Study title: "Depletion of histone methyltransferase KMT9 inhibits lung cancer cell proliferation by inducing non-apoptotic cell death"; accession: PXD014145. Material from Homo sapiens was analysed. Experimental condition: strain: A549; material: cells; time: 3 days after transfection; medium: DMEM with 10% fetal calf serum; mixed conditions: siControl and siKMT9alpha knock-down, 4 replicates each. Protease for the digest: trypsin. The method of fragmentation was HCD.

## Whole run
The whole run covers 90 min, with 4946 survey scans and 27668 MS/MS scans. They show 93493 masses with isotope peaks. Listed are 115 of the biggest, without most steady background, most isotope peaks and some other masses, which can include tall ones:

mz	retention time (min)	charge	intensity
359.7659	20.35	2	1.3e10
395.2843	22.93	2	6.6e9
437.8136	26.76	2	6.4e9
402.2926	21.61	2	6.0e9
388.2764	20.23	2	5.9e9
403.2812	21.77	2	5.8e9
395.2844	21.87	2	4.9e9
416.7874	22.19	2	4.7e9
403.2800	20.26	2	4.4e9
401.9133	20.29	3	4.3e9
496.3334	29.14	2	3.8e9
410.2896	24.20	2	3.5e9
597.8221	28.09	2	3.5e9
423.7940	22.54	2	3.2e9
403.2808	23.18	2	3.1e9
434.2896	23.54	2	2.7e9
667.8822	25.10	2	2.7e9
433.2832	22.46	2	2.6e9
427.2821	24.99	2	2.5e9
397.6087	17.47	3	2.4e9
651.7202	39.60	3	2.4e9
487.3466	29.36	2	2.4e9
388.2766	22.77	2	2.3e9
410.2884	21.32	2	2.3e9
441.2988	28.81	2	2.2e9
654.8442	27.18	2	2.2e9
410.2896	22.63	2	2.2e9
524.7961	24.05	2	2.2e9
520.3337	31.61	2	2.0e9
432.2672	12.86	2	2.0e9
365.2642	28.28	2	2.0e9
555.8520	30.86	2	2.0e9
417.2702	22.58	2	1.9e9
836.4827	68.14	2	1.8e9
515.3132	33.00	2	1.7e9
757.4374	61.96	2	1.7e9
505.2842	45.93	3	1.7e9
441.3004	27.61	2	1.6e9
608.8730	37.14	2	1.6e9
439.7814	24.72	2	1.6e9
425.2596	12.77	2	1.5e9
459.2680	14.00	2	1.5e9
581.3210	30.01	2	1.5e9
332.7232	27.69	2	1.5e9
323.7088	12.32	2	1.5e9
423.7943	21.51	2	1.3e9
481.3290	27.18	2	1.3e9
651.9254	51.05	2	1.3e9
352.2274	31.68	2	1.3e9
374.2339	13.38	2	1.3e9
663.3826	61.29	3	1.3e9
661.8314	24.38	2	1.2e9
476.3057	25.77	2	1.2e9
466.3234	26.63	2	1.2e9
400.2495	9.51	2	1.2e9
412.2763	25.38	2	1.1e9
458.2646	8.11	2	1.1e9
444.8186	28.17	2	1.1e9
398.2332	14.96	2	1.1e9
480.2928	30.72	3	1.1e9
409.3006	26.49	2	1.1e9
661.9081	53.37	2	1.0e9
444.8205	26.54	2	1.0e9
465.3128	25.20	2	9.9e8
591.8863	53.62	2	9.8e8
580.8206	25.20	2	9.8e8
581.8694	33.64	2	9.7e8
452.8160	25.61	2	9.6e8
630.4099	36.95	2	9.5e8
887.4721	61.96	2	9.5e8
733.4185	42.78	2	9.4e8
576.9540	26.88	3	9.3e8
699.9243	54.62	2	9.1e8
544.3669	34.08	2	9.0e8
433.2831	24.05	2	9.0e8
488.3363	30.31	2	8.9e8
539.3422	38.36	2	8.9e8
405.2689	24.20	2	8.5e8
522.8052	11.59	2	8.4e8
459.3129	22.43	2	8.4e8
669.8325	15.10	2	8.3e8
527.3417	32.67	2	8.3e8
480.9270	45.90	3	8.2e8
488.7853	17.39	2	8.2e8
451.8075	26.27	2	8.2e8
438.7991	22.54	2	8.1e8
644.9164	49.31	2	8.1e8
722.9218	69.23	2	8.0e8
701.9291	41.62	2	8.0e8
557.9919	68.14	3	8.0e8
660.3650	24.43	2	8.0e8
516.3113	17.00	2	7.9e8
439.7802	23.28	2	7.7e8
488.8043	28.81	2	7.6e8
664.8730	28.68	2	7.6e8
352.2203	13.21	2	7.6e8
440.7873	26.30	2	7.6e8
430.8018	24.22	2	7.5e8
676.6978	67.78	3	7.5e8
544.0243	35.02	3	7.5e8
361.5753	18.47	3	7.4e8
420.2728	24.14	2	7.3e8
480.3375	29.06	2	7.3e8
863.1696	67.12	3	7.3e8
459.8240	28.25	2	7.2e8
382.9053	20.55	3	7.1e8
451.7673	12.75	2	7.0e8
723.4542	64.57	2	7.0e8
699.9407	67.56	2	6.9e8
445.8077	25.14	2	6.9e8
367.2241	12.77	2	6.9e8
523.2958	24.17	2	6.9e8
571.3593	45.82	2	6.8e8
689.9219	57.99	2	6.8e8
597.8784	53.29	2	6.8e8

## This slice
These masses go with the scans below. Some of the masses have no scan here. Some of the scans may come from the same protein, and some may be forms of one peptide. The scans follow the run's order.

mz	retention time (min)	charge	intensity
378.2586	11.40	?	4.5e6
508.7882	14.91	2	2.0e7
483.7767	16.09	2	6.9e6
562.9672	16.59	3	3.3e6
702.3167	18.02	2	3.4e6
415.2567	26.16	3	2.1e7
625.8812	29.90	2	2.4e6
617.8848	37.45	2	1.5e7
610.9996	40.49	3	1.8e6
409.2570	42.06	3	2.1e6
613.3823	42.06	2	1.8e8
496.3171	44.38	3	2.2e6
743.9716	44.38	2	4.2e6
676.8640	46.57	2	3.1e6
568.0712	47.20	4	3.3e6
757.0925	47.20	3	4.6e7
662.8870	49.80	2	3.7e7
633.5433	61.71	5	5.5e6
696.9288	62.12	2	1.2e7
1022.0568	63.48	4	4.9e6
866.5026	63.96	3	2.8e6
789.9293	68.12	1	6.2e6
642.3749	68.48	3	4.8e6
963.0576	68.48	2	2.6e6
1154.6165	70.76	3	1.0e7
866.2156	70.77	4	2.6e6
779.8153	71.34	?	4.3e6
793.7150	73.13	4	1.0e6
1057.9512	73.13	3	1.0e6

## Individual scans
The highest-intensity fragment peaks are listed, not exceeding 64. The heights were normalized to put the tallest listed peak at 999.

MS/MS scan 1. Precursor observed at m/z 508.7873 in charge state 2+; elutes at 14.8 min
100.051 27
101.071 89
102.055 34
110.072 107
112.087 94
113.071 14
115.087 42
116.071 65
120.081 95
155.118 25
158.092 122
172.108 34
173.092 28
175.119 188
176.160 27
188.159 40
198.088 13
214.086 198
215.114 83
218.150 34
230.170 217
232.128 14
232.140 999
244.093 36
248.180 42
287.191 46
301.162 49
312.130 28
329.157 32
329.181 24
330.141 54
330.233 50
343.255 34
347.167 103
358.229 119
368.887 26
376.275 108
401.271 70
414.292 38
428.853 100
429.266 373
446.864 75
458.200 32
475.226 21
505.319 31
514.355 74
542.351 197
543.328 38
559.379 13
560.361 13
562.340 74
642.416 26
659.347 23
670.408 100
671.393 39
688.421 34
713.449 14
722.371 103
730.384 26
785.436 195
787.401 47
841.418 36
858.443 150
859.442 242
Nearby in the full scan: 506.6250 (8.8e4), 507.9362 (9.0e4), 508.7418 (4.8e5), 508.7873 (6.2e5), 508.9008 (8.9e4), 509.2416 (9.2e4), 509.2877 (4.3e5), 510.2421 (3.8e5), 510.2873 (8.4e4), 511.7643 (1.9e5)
Proposed peptide: [+229.1629]-GAAIQDGR 99%
Ion assignments:
  101.071 imm. Q
  112.087 imm. R-17
  158.092 y(1)-17
  175.119 y(1)
  215.114 y(2)-17
  230.170 intact tag
  232.140 y(2)
  244.093 QD internal
  287.191 b(1)
  329.157 y(3)-18
  330.141 y(3)-17
  330.233 a(2)
  347.167 y(3)
  358.229 b(2)
  401.271 a(3)
  429.266 b(3)
  458.200 y(4)-17
  475.226 y(4)
  514.355 a(4)
  542.351 b(4)
  642.416 a(5)
  659.347 y(6)
  670.408 b(5)
  730.384 y(7)
  785.436 b(6)

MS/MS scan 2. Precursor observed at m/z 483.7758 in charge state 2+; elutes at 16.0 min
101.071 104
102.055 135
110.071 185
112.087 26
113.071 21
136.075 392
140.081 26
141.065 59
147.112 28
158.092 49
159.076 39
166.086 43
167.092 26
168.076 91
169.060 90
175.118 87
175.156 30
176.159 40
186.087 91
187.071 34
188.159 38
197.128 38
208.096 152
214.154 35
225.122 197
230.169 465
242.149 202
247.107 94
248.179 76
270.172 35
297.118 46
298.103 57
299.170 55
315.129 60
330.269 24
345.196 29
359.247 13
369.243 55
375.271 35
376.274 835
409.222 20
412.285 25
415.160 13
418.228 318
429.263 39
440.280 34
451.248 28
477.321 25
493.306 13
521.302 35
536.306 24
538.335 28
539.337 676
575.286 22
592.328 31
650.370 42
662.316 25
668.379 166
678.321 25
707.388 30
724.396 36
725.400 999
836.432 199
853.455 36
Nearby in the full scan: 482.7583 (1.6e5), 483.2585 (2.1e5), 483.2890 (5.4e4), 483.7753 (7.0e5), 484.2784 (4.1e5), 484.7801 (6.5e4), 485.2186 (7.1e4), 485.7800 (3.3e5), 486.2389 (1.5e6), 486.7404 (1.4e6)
Proposed peptide: no confident match

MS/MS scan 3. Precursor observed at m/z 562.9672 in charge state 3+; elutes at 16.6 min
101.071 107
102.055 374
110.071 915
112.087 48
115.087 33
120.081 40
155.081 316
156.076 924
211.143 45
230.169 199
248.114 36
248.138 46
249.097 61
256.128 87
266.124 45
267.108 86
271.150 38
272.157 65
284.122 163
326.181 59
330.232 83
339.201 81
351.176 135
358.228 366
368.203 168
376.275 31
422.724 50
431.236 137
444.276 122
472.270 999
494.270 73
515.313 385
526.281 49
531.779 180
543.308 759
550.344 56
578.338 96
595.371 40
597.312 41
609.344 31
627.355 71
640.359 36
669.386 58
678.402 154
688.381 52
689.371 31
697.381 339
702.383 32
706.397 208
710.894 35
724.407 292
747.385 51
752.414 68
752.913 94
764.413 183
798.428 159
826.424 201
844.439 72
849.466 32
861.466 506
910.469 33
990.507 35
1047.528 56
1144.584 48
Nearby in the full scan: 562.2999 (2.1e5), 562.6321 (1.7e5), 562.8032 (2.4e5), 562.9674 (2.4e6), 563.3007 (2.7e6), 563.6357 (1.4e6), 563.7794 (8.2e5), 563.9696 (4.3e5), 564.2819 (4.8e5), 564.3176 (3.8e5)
Proposed peptide: [+229.1629]-QNAPGEPGGRPLQH 99%
Ion assignments:
  101.071 imm. Q
  102.055 imm. E
  110.071 imm. H
  112.087 imm. R-17
  155.081 PG internal
  156.076 y(1)
  211.143 PL internal
  230.169 intact tag
  266.124 y(2)-18
  267.108 y(2)-17
  271.150 GGR internal
  284.122 PGE internal
  330.232 a(1)
  339.201 PLQ internal
  358.228 b(1)
  368.203 PGGR internal
  422.724 y(8)-17^2
  431.236 y(8)^2
  444.276 a(2)
  472.270 b(2)
  494.270 y(4)
  515.313 a(3)
  526.281 b(3)-17
  543.308 b(3)
  578.338 PGGRPL internal
  597.312 b(10)^2
  640.359 b(4)
  669.386 a(5)
  697.381 b(5)
  702.383 b(12)^2
  747.385 y(7)-17
  764.413 y(7)
  798.428 a(6)
  826.424 b(6)
  844.439 y(8)-17
  861.466 y(8)
  990.507 y(9)
  1047.528 y(10)
  1144.584 y(11)

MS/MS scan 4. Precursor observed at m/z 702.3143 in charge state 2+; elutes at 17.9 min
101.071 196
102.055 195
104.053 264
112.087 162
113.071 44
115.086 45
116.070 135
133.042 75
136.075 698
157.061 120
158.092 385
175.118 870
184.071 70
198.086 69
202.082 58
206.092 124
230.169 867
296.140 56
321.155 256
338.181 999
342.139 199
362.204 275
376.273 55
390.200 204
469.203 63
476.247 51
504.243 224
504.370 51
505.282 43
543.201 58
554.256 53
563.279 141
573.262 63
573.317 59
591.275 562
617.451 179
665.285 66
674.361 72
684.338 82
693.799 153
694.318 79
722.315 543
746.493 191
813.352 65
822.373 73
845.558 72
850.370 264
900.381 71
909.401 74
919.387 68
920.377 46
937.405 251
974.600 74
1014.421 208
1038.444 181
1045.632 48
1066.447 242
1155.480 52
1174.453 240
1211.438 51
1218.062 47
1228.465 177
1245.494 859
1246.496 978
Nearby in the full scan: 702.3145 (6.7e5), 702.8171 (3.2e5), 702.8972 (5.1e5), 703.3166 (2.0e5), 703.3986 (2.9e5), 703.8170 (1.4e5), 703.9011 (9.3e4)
Proposed peptide: [+229.1629]-C[+57.0215]NSMQSEYR 99%
Ion assignments:
  101.071 imm. Q
  102.055 imm. E
  104.053 imm. M
  112.087 imm. R-17
  133.042 imm. C(cam)
  136.075 imm. Y
  158.092 y(1)-17
  175.118 y(1)
  184.071 NS-18 internal
  202.082 NS internal
  230.169 intact tag
  321.155 y(2)-17
  338.181 y(2)
  362.204 a(1)
  390.200 b(1)
  476.247 a(2)
  504.243 b(2)
  554.256 y(4)
  563.279 a(3)
  573.262 b(3)-18
  591.275 b(3)
  665.285 y(5)-17
  693.799 p-17^2
  694.318 a(4)
  722.315 b(4)
  813.352 y(6)
  822.373 a(5)
  850.370 b(5)
  900.381 y(7)
  919.387 b(6)-18
  920.377 b(6)-17
  937.405 b(6)
  1014.421 y(8)
  1066.447 b(7)

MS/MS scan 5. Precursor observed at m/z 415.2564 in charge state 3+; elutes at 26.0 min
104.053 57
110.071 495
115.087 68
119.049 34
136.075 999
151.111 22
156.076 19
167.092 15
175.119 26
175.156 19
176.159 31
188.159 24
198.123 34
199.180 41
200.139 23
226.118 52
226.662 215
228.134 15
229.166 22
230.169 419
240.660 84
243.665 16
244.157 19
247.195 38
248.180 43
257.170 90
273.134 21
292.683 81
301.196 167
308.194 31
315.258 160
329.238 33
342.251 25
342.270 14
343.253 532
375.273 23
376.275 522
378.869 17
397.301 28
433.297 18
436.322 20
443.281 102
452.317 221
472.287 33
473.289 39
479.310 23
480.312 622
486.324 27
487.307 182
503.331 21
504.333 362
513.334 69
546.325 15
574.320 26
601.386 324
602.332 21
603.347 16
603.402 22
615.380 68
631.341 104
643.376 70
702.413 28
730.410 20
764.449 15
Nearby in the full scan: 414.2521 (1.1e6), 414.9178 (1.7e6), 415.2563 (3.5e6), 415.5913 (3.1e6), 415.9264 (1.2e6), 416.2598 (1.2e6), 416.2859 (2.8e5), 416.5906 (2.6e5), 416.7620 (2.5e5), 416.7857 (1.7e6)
Proposed peptide: [+229.1629]-NWIPAGK[+229.1629] 45%; alternatively none of these 55%
Ion assignments:
  226.118 PAG internal
  230.169 intact tag
  244.157 y(3)-17^2
  292.683 y(4)-17^2
  301.196 y(4)^2
  376.275 y(1)
  433.297 y(2)
  486.324 y(3)-18
  487.307 y(3)-17
  504.333 y(3)
  601.386 y(4)
  615.380 a(3)
  643.376 b(3)

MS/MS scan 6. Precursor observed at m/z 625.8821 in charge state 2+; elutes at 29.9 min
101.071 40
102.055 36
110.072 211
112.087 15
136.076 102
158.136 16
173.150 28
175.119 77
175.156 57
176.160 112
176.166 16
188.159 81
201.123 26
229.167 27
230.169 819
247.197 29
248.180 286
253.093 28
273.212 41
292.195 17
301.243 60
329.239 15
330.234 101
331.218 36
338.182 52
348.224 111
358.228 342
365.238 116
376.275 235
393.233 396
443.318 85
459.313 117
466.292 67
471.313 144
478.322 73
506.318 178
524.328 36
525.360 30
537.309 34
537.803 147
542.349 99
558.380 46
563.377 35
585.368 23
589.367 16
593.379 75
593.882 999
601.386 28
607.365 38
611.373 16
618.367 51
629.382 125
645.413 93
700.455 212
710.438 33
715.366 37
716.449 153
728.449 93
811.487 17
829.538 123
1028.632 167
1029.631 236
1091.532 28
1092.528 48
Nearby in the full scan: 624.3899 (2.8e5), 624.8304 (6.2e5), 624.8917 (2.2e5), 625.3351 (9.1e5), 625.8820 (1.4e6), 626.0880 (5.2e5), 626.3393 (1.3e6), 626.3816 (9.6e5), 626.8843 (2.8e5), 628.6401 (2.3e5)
Proposed peptide: [+229.1629]-QIASVM[+15.9949]K[+229.1629] 99%
Ion assignments:
  101.071 imm. Q
  230.169 intact tag
  330.234 a(1)
  358.228 b(1)
  376.275 y(1)
  443.318 a(2)
  459.313 y(2)-64
  471.313 b(2)
  542.349 b(3)
  558.380 y(3)-64
  593.882 p-64^2
  601.386 a(4)
  611.373 b(4)-18
  629.382 b(4)
  645.413 y(4)-64
  700.455 a(5)
  710.438 b(5)-18
  716.449 y(5)-64
  728.449 b(5)
  811.487 b(6)-64
  829.538 y(6)-64

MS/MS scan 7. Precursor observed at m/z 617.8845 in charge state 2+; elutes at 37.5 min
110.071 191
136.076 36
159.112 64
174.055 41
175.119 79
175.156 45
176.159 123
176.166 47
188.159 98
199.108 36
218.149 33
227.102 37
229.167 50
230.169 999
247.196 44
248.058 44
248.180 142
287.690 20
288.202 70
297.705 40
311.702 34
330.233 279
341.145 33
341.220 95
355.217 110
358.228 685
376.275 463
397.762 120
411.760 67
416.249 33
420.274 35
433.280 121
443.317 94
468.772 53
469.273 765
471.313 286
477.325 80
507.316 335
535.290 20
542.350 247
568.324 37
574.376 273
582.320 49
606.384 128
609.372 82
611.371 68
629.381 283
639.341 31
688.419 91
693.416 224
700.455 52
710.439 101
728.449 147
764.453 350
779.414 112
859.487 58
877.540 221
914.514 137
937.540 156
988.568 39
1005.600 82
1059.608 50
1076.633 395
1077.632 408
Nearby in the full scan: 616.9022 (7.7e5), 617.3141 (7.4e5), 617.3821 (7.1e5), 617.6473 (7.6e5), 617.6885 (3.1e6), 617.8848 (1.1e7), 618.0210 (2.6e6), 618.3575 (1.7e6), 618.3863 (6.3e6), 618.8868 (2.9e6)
Against scan 6, this peptide measures about 16.00 Da lighter. Shared peaks include scan 6's b(1), b(2), b(3), b(4), b(5) and y(1).
Proposed peptide: [+229.1629]-QIASVMK[+229.1629] 99%
Ion assignments:
  230.169 intact tag
  330.233 a(1)
  358.228 b(1)
  376.275 y(1)
  443.317 a(2)
  471.313 b(2)
  507.316 y(2)
  542.350 b(3)
  606.384 y(3)
  609.372 p-17^2
  611.371 b(4)-18
  629.381 b(4)
  693.416 y(4)
  700.455 a(5)
  710.439 b(5)-18
  728.449 b(5)
  764.453 y(5)
  859.487 b(6)
  877.540 y(6)

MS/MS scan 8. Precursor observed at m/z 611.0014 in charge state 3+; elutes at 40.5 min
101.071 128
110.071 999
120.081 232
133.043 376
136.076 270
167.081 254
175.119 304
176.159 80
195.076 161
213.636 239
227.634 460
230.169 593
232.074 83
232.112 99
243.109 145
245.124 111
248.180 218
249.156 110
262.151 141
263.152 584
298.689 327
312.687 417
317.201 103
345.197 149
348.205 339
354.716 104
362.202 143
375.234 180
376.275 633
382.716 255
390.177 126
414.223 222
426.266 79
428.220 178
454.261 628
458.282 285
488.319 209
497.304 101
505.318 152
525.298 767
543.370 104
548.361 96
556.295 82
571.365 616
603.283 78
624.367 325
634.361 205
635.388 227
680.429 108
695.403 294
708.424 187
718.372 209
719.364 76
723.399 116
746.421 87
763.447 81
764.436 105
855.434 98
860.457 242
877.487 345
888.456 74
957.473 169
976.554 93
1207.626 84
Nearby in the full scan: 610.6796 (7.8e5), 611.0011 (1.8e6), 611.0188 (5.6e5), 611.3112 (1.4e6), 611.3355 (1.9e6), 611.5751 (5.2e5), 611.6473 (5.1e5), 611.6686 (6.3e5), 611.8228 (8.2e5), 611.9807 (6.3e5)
Proposed peptide: [+229.1629]-SHAVAC[+57.0215]VNQFIISR 99%
Ion assignments:
  101.071 imm. Q
  110.071 imm. H
  120.081 imm. F
  133.043 imm. C(cam)
  175.119 y(1)
  227.634 b(2)^2
  230.169 intact tag
  232.074 AC[+57.0215] internal
  243.109 NQ internal
  245.124 y(2)-17
  262.151 y(2)
  263.152 b(3)^2
  312.687 b(4)^2
  317.201 b(1)
  348.205 b(5)^2
  375.234 y(3)
  390.177 NQF internal
  426.266 a(2)
  428.220 b(6)^2
  454.261 b(2)
  488.319 y(4)
  497.304 a(3)
  525.298 b(3)
  624.367 b(4)
  635.388 y(5)
  695.403 b(5)
  746.421 y(6)-17
  763.447 y(6)
  855.434 b(6)
  860.457 y(7)-17
  877.487 y(7)
  976.554 y(8)
  1207.626 y(10)

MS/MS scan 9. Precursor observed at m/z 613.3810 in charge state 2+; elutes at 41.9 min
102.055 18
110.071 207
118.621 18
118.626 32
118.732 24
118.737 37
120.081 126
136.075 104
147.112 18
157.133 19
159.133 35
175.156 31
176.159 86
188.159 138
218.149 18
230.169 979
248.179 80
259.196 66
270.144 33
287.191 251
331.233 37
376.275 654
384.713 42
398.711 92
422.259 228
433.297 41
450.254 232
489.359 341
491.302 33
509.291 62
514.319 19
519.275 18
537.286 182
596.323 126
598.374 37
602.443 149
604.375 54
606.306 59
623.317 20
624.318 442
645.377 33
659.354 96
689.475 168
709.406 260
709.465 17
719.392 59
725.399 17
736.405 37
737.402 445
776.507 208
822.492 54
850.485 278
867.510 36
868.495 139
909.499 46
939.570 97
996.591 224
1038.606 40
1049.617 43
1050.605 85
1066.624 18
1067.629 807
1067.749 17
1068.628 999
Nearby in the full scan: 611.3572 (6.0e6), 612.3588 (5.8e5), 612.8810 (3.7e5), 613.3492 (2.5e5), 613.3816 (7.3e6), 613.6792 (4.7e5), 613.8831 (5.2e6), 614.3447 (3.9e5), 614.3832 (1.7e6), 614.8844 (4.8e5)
Proposed peptide: [+229.1629]-GYSSLLK[+229.1629] 99%
Ion assignments:
  136.075 imm. Y
  230.169 intact tag
  259.196 a(1)
  287.191 b(1)
  376.275 y(1)
  422.259 a(2)
  450.254 b(2)
  489.359 y(2)
  509.291 a(3)
  519.275 b(3)-18
  537.286 b(3)
  596.323 a(4)
  602.443 y(3)
  604.375 p-18^2
  606.306 b(4)-18
  624.318 b(4)
  689.475 y(4)
  709.406 a(5)
  719.392 b(5)-18
  737.402 b(5)
  776.507 y(5)
  822.492 a(6)
  850.485 b(6)
  939.570 y(6)

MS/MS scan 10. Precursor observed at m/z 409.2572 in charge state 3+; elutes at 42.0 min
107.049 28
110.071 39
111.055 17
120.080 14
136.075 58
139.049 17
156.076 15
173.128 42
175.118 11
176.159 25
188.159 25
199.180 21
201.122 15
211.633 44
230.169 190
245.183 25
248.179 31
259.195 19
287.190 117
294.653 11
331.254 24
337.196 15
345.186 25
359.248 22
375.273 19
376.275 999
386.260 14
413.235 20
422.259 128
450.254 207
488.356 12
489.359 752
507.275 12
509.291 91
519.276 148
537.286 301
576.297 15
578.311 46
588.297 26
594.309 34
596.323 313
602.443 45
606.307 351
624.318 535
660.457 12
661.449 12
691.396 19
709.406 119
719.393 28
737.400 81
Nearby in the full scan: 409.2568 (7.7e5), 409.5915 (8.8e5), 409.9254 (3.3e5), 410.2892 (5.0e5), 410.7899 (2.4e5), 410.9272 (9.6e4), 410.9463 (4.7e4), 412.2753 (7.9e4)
The same neutral mass as scan 9, in a different charge state and at about the same time. Recurring here: that scan's b(1), b(2), b(3), b(4), b(5), y(1), y(2) and y(3).
Proposed peptide: [+229.1629]-GYSSLLK[+229.1629] 99%
Ion assignments:
  136.075 imm. Y
  173.128 SL-28 internal
  201.122 SL internal
  230.169 intact tag
  245.183 y(2)^2
  259.195 a(1)
  287.190 b(1)
  359.248 y(1)-17
  376.275 y(1)
  422.259 a(2)
  450.254 b(2)
  489.359 y(2)
  509.291 a(3)
  519.276 b(3)-18
  537.286 b(3)
  596.323 a(4)
  602.443 y(3)
  606.307 b(4)-18
  624.318 b(4)
  709.406 a(5)
  719.393 b(5)-18
  737.400 b(5)

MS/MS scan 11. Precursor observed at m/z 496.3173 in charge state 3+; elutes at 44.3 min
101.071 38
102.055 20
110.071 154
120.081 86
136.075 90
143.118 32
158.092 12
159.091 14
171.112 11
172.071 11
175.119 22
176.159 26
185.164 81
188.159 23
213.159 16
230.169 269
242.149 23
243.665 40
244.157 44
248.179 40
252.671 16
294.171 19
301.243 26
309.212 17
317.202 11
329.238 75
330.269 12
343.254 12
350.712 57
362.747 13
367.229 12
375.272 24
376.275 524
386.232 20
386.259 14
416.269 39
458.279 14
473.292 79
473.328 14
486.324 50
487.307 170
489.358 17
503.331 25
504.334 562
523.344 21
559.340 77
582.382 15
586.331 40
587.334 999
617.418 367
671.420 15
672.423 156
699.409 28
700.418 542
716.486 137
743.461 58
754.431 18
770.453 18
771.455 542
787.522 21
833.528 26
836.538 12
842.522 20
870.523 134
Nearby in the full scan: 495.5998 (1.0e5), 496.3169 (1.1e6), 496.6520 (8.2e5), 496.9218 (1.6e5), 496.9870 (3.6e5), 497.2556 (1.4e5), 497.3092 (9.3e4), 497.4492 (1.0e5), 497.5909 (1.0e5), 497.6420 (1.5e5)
Proposed peptide: [+229.1629]-VSGNLAVIQK[+229.1629] 99%
Ion assignments:
  101.071 imm. Q
  143.118 AV-28 internal
  171.112 AV internal
  172.071 GN internal
  185.164 VI-28 internal
  213.159 VI internal
  230.169 intact tag
  242.149 IQ internal
  244.157 y(2)-17^2
  252.671 y(2)^2
  301.243 a(1)
  309.212 y(3)^2
  329.238 b(1)
  376.275 y(1)
  416.269 b(2)
  473.292 b(3)
  486.324 y(2)-18
  487.307 y(2)-17
  504.334 y(2)
  559.340 a(4)
  587.334 b(4)
  617.418 y(3)
  672.423 a(5)
  700.418 b(5)
  716.486 y(4)
  743.461 a(6)
  754.431 b(6)-17
  771.455 b(6)
  787.522 y(5)
  870.523 b(7)

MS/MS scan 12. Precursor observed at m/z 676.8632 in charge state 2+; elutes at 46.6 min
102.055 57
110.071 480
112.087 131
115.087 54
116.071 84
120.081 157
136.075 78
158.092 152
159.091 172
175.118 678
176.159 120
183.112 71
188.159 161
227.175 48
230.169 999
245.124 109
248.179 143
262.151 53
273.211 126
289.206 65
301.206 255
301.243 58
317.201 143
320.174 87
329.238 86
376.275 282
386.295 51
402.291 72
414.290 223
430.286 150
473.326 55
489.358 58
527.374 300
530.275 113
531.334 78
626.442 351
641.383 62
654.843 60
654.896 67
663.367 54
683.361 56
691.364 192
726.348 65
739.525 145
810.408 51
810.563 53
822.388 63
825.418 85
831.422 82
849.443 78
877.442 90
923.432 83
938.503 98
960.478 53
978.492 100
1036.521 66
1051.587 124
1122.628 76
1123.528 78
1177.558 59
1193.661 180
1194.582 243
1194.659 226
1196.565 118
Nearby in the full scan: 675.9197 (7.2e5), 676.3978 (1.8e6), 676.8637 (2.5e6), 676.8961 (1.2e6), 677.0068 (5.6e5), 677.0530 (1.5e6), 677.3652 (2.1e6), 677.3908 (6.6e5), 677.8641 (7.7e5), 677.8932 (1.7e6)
Proposed peptide: [+229.1629]-SITC[+57.0215]WTLSR 99%
Ion assignments:
  112.087 imm. R-17
  158.092 y(1)-17
  159.091 imm. W
  175.118 y(1)
  230.169 intact tag
  245.124 y(2)-17
  262.151 y(2)
  289.206 a(1)
  317.201 b(1)
  402.291 a(2)
  430.286 b(2)
  531.334 b(3)
  663.367 a(4)
  691.364 b(4)
  822.388 y(6)
  849.443 a(5)
  877.442 b(5)
  923.432 y(7)
  960.478 b(6)-18
  978.492 b(6)
  1036.521 y(8)

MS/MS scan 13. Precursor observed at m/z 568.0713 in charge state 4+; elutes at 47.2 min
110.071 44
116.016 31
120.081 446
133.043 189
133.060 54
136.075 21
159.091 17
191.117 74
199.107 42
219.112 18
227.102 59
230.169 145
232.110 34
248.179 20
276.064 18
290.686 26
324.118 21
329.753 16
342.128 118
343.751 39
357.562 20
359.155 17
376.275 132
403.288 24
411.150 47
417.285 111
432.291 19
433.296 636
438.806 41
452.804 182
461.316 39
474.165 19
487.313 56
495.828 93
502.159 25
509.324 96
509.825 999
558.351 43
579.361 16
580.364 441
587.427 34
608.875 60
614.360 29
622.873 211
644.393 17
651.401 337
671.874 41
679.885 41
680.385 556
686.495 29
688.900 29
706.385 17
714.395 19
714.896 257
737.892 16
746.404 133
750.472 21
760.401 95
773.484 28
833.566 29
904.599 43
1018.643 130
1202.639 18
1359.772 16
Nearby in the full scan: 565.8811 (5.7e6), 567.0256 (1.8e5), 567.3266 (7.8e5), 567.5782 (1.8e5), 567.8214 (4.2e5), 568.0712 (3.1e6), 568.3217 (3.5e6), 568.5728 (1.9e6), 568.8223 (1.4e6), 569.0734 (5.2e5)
Proposed peptide: [+229.1629]-K[+229.1629]VFANPEDC[+57.0215]VAFGK[+229.1629] 99%
Ion assignments:
  120.081 imm. F
  133.043 imm. C(cam)
  191.117 FA-28 internal
  199.107 PE-28 internal
  219.112 FA internal
  227.102 PE internal
  230.169 intact tag
  276.064 DC[+57.0215] internal
  290.686 y(3)^2
  324.118 PED-18 internal
  342.128 PED internal
  343.751 b(2)^2
  376.275 y(1)
  417.285 b(3)^2
  433.296 y(2)
  452.804 b(4)^2
  502.159 PEDC[+57.0215] internal
  509.825 b(5)^2
  558.351 b(6)^2
  580.364 y(3)
  587.427 b(1)
  614.360 b(7)-17^2
  622.873 b(7)^2
  651.401 y(4)
  671.874 b(8)-17^2
  680.385 b(8)^2
  686.495 b(2)
  750.472 y(5)
  760.401 b(9)^2
  833.566 b(3)
  904.599 b(4)
  1018.643 b(5)
  1359.772 b(8)

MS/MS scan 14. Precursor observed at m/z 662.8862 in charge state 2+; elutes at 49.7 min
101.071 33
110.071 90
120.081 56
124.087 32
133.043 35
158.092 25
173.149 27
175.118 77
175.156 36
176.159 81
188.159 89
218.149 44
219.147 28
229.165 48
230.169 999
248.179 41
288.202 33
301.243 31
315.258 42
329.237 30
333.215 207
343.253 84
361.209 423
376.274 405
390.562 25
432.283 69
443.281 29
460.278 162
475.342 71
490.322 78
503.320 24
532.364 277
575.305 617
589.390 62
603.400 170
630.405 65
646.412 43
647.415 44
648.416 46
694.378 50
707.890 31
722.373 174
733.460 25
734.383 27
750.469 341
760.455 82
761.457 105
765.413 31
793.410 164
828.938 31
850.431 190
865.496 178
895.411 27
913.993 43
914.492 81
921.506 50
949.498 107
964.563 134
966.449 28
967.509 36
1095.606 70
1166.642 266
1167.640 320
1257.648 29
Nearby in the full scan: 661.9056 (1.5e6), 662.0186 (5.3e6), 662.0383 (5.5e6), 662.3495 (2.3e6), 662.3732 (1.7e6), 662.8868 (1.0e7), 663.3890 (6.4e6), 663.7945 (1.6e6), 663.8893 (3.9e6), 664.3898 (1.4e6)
Proposed peptide: [+229.1629]-MVDFAGVK[+229.1629] 99%
Ion assignments:
  120.081 imm. F
  230.169 intact tag
  333.215 a(1)
  361.209 b(1)
  376.274 y(1)
  432.283 a(2)
  460.278 b(2)
  475.342 y(2)
  532.364 y(3)
  575.305 b(3)
  603.400 y(4)
  694.378 a(4)
  722.373 b(4)
  750.469 y(5)
  765.413 a(5)
  793.410 b(5)
  850.431 b(6)
  865.496 y(6)
  921.506 a(7)
  949.498 b(7)
  964.563 y(7)

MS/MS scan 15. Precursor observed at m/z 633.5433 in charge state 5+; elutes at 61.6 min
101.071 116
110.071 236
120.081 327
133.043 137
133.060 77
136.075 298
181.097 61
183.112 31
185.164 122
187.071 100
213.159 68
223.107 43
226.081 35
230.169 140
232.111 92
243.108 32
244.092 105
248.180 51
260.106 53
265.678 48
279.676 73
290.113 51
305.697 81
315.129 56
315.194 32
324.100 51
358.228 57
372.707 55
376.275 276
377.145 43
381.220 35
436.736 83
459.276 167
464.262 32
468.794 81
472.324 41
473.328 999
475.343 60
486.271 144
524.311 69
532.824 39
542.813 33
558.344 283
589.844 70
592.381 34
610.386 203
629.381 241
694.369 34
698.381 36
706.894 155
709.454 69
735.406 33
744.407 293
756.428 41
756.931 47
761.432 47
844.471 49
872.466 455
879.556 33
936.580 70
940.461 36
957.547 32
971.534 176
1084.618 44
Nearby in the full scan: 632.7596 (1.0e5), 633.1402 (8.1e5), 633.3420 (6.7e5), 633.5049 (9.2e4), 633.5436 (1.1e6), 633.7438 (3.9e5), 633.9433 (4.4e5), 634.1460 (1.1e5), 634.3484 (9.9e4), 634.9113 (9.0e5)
Proposed peptide: no reliable match

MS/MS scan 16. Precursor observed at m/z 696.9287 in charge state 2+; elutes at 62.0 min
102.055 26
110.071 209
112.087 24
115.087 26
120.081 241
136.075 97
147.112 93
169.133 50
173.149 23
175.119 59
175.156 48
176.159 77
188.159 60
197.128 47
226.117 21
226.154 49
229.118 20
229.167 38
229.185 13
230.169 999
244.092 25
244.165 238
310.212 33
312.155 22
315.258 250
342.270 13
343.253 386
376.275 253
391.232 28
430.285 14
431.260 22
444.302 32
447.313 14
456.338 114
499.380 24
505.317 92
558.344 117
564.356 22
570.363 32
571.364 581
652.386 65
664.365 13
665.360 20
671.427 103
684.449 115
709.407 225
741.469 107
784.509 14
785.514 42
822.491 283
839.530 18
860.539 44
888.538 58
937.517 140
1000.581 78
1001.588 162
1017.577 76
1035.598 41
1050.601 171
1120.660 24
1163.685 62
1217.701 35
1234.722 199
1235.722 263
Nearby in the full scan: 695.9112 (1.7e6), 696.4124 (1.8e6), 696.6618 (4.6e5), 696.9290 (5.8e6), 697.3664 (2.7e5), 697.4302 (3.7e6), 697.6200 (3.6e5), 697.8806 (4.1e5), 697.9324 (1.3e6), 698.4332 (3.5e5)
Proposed peptide: [+229.1629]-ILDLGFEK[+229.1629] 99%
Ion assignments:
  102.055 imm. E
  120.081 imm. F
  229.118 LD internal
  230.169 intact tag
  315.258 a(1)
  343.253 b(1)
  376.275 y(1)
  456.338 b(2)
  505.317 y(2)
  571.364 b(3)
  652.386 y(3)
  684.449 b(4)
  709.407 y(4)
  741.469 b(5)
  822.491 y(5)
  860.539 a(6)
  888.538 b(6)
  937.517 y(6)
  1017.577 b(7)
  1050.601 y(7)

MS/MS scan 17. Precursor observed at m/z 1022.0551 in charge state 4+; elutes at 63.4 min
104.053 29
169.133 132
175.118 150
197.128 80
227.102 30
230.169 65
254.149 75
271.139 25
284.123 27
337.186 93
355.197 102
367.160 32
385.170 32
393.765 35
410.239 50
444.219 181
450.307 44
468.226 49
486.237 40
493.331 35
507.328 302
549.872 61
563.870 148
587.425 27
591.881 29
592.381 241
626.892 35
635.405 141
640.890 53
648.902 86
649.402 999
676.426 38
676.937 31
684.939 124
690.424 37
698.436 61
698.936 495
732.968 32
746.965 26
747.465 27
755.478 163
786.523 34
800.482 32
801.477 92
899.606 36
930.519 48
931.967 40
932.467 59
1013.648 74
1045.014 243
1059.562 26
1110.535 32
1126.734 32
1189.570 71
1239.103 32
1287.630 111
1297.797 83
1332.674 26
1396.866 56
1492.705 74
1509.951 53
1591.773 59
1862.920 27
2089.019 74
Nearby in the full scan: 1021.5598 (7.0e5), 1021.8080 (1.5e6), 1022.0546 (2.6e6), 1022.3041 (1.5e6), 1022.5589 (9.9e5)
Proposed peptide: no confident match

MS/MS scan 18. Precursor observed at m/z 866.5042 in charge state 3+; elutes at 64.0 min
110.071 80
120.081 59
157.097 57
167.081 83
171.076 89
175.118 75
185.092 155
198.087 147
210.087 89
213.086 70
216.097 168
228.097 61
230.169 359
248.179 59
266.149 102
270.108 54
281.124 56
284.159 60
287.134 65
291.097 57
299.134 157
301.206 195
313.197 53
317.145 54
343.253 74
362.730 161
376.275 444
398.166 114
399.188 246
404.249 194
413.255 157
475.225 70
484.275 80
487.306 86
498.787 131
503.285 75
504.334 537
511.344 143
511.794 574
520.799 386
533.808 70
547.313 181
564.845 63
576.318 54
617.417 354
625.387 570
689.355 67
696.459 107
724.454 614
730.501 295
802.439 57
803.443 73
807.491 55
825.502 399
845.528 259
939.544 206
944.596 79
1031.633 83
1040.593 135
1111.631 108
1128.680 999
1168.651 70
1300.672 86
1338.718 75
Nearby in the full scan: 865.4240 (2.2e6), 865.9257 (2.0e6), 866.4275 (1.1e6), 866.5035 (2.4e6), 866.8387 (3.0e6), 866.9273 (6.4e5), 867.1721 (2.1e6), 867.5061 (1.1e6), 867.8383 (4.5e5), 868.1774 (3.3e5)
Proposed peptide: [+229.1629]-APLNVTNTAGTSLPSVDLLQK[+229.1629] 99%
Ion assignments:
  157.097 PS-28 internal
  167.081 PS-18 internal
  185.092 PS internal
  198.087 TN-18 internal
  216.097 TN internal
  230.169 intact tag
  266.149 PSV-18 internal
  284.159 PSV internal
  287.134 NTA internal
  299.134 TNT-18 internal
  301.206 b(1)
  317.145 TNT internal
  376.275 y(1)
  399.188 PSVD internal
  487.306 y(2)-17
  504.334 y(2)
  511.344 b(3)
  564.845 y(8)^2
  617.417 y(3)
  625.387 b(4)
  696.459 a(5)
  724.454 b(5)
  730.501 y(4)
  807.491 b(6)-18
  825.502 b(6)
  845.528 y(5)
  939.544 b(7)
  944.596 y(6)
  1031.633 y(7)
  1040.593 b(8)
  1111.631 b(9)
  1128.680 y(8)
  1168.651 b(10)
  1338.718 b(12)-18

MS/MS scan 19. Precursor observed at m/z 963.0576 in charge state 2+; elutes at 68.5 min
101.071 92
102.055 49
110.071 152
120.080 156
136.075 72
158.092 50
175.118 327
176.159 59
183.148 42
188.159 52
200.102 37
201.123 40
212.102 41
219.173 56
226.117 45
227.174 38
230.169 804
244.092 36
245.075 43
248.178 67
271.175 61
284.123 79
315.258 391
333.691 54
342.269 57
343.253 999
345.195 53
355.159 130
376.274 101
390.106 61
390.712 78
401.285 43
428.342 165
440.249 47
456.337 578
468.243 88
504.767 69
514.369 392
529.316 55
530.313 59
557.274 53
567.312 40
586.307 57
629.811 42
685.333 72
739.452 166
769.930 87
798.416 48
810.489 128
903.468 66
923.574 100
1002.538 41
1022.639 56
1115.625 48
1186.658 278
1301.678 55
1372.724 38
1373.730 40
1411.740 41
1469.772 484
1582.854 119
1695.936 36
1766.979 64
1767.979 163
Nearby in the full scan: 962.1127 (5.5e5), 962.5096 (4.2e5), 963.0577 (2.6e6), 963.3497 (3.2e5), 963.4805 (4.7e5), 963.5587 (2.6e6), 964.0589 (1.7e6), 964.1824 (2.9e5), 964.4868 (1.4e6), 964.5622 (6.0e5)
Proposed peptide: [+229.1629]-LLPADALVNC[+57.0215]DLLLR 99%
Ion assignments:
  158.092 y(1)-17
  175.118 y(1)
  227.174 LL internal
  230.169 intact tag
  271.175 y(2)-17
  284.123 PAD internal
  315.258 a(1)
  343.253 b(1)
  355.159 PADA internal
  390.106 NC[+57.0215]D internal
  401.285 y(3)
  428.342 a(2)
  456.337 b(2)
  468.243 PADAL internal
  514.369 y(4)
  567.312 PADALV internal
  739.452 b(5)
  810.489 b(6)
  903.468 y(7)
  923.574 b(7)
  1002.538 y(8)
  1022.639 b(8)
  1115.625 y(9)
  1186.658 y(10)
  1301.678 y(11)
  1372.724 y(12)
  1373.730 y(12) M+1
  1411.740 b(11)
  1469.772 y(13)
  1582.854 y(14)

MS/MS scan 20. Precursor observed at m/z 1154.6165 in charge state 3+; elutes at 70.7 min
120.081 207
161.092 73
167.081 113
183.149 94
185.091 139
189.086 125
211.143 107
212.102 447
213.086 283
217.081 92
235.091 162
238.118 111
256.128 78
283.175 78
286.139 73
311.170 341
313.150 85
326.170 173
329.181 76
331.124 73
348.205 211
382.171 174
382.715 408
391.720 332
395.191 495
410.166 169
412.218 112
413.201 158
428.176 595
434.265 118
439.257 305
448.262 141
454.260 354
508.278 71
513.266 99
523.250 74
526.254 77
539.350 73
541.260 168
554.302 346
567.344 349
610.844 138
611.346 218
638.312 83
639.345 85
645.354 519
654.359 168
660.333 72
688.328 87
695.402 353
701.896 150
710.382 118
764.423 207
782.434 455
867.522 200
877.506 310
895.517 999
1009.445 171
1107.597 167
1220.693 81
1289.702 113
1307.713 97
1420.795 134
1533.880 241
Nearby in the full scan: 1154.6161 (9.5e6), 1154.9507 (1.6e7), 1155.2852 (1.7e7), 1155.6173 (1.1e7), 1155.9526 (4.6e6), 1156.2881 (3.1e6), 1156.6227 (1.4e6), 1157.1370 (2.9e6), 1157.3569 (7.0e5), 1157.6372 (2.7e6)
Proposed peptide: [+229.1629]-SHIQSLPDLSLLPNVTGGLAPLPSAGDLFSTD 90%
Ion assignments:
  120.081 imm. F
  161.092 ST-28 internal
  167.081 PS-18 internal
  183.149 LP-28 internal
  185.091 PS internal
  189.086 ST internal
  211.143 LP internal
  212.102 PN internal
  213.086 PD internal
  217.081 y(2)-18
  235.091 y(2)
  238.118 PSA-18 internal
  256.128 PSA internal
  286.139 GDL internal
  311.170 PNV internal
  313.150 PSAG internal
  326.170 LPD internal
  329.181 IQS internal
  331.124 SAGD internal
  348.205 b(4)^2
  382.715 b(5)-18^2
  391.720 b(5)^2
  412.218 PNVT internal
  413.201 SLPD internal
  428.176 PSAGD internal
  439.257 b(6)-18^2
  448.262 b(6)^2
  454.260 b(2)
  539.350 a(3)
  541.260 PSAGDL internal
  554.302 b(8)^2
  567.344 b(3)
  610.844 b(9)^2
  645.354 b(10)-18^2
  654.359 b(10)^2
  695.402 b(4)
  701.896 b(11)-18^2
  764.423 b(5)-18
  782.434 b(5)
  867.522 a(6)
  877.506 b(6)-18
  895.517 b(6)
  1009.445 y(10)
  1107.597 b(8)
  1289.702 b(10)-18
  1307.713 b(10)
  1420.795 b(11)
  1533.880 b(12)

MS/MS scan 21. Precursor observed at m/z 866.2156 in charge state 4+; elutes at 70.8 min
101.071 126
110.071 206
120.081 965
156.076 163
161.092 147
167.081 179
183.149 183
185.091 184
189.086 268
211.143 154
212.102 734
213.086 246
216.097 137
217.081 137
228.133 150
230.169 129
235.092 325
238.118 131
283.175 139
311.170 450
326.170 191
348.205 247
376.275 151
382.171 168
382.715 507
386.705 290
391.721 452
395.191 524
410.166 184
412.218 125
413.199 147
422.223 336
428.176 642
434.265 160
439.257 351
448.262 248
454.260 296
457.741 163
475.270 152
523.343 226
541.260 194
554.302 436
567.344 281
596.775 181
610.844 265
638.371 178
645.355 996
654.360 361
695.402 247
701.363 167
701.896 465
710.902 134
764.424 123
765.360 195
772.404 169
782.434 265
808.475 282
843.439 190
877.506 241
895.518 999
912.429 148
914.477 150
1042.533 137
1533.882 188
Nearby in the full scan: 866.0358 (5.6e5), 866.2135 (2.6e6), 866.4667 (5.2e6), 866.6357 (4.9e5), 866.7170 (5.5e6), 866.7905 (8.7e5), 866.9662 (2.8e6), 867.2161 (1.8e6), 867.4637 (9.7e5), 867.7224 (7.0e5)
Same neutral mass as scan 20, at another charge and at about the same time. Shared peaks include that scan's b(5)^2, b(6), b(6)^2, b(8)^2, b(9)^2, b(10)^2, b(12) and y(2).
Proposed peptide: [+229.1629]-SHIQSLPDLSLLPNVTGGLAPLPSAGDLFSTD 90%
Ion assignments:
  101.071 imm. Q
  110.071 imm. H
  120.081 imm. F
  161.092 ST-28 internal
  167.081 PS-18 internal
  183.149 LP-28 internal
  185.091 PS internal
  189.086 ST internal
  211.143 LP internal
  212.102 PN internal
  213.086 PD internal
  216.097 QS internal
  217.081 y(2)-18
  228.133 GGL internal
  230.169 intact tag
  235.092 y(2)
  311.170 PNV internal
  326.170 LPD internal
  348.205 b(4)^2
  382.715 b(5)-18^2
  391.721 b(5)^2
  412.218 PNVT internal
  413.199 SLPD internal
  428.176 PSAGD internal
  439.257 b(6)-18^2
  448.262 b(6)^2
  454.260 b(2)
  541.260 PSAGDL internal
  554.302 b(8)^2
  567.344 b(3)
  610.844 b(9)^2
  645.355 b(10)-18^2
  654.360 b(10)^2
  695.402 b(4)
  701.896 b(11)-18^2
  710.902 b(11)^2
  764.424 b(5)-18
  782.434 b(5)
  877.506 b(6)-18
  895.518 b(6)
  1533.882 b(12)

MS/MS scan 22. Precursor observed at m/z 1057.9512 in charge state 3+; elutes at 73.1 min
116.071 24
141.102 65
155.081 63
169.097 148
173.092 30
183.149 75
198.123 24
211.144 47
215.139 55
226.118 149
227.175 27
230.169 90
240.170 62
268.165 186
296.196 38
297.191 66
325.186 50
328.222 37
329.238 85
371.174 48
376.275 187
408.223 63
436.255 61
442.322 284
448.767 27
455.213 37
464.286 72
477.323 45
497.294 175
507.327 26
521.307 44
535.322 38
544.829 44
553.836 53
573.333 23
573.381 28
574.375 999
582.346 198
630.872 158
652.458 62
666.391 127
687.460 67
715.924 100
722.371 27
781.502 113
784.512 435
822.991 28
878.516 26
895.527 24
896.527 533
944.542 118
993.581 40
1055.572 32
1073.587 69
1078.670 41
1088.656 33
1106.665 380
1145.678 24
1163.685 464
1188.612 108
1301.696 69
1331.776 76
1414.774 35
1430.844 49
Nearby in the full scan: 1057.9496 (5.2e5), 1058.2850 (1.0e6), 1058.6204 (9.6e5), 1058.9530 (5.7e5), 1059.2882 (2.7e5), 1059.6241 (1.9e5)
Proposed peptide: [+229.1629]-VIPLEDPLGPAVITLLLDEC[+57.0215]PLPTK[+229.1629] 99%
Ion assignments:
  141.102 PA-28 internal
  155.081 GP internal
  169.097 PA internal
  183.149 IP-28 internal
  211.144 IP internal
  215.139 IT internal
  226.118 GPA internal
  227.175 LL internal
  230.169 intact tag
  268.165 PLG internal
  325.186 GPAV internal
  328.222 ITL internal
  329.238 b(1)
  371.174 C[+57.0215]PL internal
  376.275 y(1)
  436.255 PLGPA internal
  442.322 b(2)
  455.213 PLED internal
  477.323 y(2)
  535.322 PLGPAV internal
  574.375 y(3)
  652.458 b(4)
  687.460 y(4)
  781.502 b(5)
  784.512 y(5)
  878.516 b(6)-18
  896.527 b(6)
  944.542 y(6)
  993.581 b(7)
  1055.572 y(7)-18
  1073.587 y(7)
  1078.670 a(8)
  1088.656 b(8)-18
  1106.665 b(8)
  1145.678 b(9)-18
  1163.685 b(9)
  1188.612 y(8)
  1301.696 y(9)
  1331.776 b(11)
  1414.774 y(10)
  1430.844 b(12)

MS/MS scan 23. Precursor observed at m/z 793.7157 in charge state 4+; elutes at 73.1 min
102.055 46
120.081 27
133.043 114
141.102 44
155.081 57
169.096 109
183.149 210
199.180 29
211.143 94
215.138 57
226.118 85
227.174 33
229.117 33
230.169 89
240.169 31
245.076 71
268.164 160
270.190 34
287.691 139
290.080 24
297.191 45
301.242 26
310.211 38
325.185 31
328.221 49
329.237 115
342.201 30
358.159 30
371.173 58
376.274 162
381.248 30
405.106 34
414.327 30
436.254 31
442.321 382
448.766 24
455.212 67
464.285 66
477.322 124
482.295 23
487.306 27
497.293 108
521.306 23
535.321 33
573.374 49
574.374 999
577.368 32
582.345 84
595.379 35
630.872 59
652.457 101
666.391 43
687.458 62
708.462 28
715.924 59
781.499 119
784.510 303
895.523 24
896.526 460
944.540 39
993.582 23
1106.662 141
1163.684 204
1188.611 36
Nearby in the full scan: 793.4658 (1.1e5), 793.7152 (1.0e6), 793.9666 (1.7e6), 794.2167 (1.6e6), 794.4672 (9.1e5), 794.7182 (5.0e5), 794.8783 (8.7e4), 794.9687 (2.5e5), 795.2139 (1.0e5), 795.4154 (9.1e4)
Same neutral mass as scan 22, at another charge and at about the same time. Shared peaks include scan 22's b(9), y(1), y(2), y(3), y(4), y(5), y(6) and y(8).
Proposed peptide: [+229.1629]-VIPLEDPLGPAVITLLLDEC[+57.0215]PLPTK[+229.1629] 99%
Ion assignments:
  102.055 imm. E
  133.043 imm. C(cam)
  141.102 PA-28 internal
  155.081 GP internal
  169.096 PA internal
  183.149 IP-28 internal
  199.180 LL-28 internal
  211.143 IP internal
  215.138 IT internal
  226.118 GPA internal
  227.174 LL internal
  229.117 LD internal
  230.169 intact tag
  245.076 ED internal
  268.164 PLG internal
  287.691 y(3)^2
  290.080 EC[+57.0215] internal
  301.242 a(1)
  310.211 ITL-18 internal
  325.185 GPAV internal
  328.221 ITL internal
  329.237 b(1)
  342.201 LLD internal
  358.159 LED internal
  371.173 C[+57.0215]PL internal
  376.274 y(1)
  381.248 PAVI internal
  405.106 DEC[+57.0215] internal
  414.327 a(2)
  436.254 PLGPA internal
  442.321 b(2)
  455.212 PLED internal
  477.322 y(2)
  482.295 PAVIT internal
  535.321 PLGPAV internal
  574.374 y(3)
  595.379 PAVITL internal
  652.457 b(4)
  687.458 y(4)
  781.499 b(5)
  784.510 y(5)
  896.526 b(6)
  944.540 y(6)
  993.582 b(7)
  1106.662 b(8)
  1163.684 b(9)
  1188.611 y(8)

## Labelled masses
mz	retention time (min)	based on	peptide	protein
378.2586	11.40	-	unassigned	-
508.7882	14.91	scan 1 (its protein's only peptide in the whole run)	[+229.1629]-GAAIQDGR	PARD3 (rests on one peptide)
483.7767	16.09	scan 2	unassigned	-
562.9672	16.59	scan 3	[+229.1629]-QNAPGEPGGRPLQH	DDX31
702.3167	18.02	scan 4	[+229.1629]-C[+57.0215]NSMQSEYR	STX4
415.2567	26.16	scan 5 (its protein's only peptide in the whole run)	[+229.1629]-NWIPAGK[+229.1629] (only a guess)	HOMER3, if the peptide is right (rests on one peptide)
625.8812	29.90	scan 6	[+229.1629]-QIASVM[+15.9949]K[+229.1629]	GOT1
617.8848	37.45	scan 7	[+229.1629]-QIASVMK[+229.1629]	GOT1
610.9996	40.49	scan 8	[+229.1629]-SHAVAC[+57.0215]VNQFIISR	TNPO1
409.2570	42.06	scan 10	[+229.1629]-GYSSLLK[+229.1629]	DDX5
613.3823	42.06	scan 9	[+229.1629]-GYSSLLK[+229.1629]	DDX5
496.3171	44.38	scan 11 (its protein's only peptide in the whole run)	[+229.1629]-VSGNLAVIQK[+229.1629]	ARHGAP12 (rests on one peptide)
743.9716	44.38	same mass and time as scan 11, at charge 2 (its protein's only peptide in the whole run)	[+229.1629]-VSGNLAVIQK[+229.1629]	ARHGAP12 (rests on one peptide)
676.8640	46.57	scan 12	[+229.1629]-SITC[+57.0215]WTLSR	TNPO1
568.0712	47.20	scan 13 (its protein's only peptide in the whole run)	[+229.1629]-K[+229.1629]VFANPEDC[+57.0215]VAFGK[+229.1629]	MGST1 (rests on one peptide)
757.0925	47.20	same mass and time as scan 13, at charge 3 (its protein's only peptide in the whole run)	[+229.1629]-K[+229.1629]VFANPEDC[+57.0215]VAFGK[+229.1629]	MGST1 (rests on one peptide)
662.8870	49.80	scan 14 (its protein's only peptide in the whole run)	[+229.1629]-MVDFAGVK[+229.1629]	COMT (rests on one peptide)
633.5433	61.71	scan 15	unassigned	-
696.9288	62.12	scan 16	[+229.1629]-ILDLGFEK[+229.1629]	DDX31
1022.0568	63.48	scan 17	unassigned	-
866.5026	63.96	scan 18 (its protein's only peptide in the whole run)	[+229.1629]-APLNVTNTAGTSLPSVDLLQK[+229.1629]	DCP1A (rests on one peptide)
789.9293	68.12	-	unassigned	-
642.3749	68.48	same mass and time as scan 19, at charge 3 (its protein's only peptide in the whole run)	[+229.1629]-LLPADALVNC[+57.0215]DLLLR	TBC1D4 (rests on one peptide)
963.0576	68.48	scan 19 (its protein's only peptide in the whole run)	[+229.1629]-LLPADALVNC[+57.0215]DLLLR	TBC1D4 (rests on one peptide)
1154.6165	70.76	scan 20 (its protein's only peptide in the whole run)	[+229.1629]-SHIQSLPDLSLLPNVTGGLAPLPSAGDLFSTD	RPRD1B (rests on one peptide)
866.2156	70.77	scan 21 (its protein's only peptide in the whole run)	[+229.1629]-SHIQSLPDLSLLPNVTGGLAPLPSAGDLFSTD	RPRD1B (rests on one peptide)
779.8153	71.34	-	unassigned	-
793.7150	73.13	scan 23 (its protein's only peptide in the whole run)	[+229.1629]-VIPLEDPLGPAVITLLLDEC[+57.0215]PLPTK[+229.1629]	RSPRY1 (rests on one peptide)
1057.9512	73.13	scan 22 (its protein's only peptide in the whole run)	[+229.1629]-VIPLEDPLGPAVITLLLDEC[+57.0215]PLPTK[+229.1629]	RSPRY1 (rests on one peptide)

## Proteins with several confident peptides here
- Scans 3 and 16: 2 peptides of ATP-dependent DNA helicase DDX31 (DDX31, Q9H8H2). These scans cover residues 393-400 and 805-818 of its 851 residues.
- Scans 8 and 12: 2 peptides of Transportin-1 (TNPO1, Q92973). These scans cover residues 200-213 and 464-472 of its 898 residues.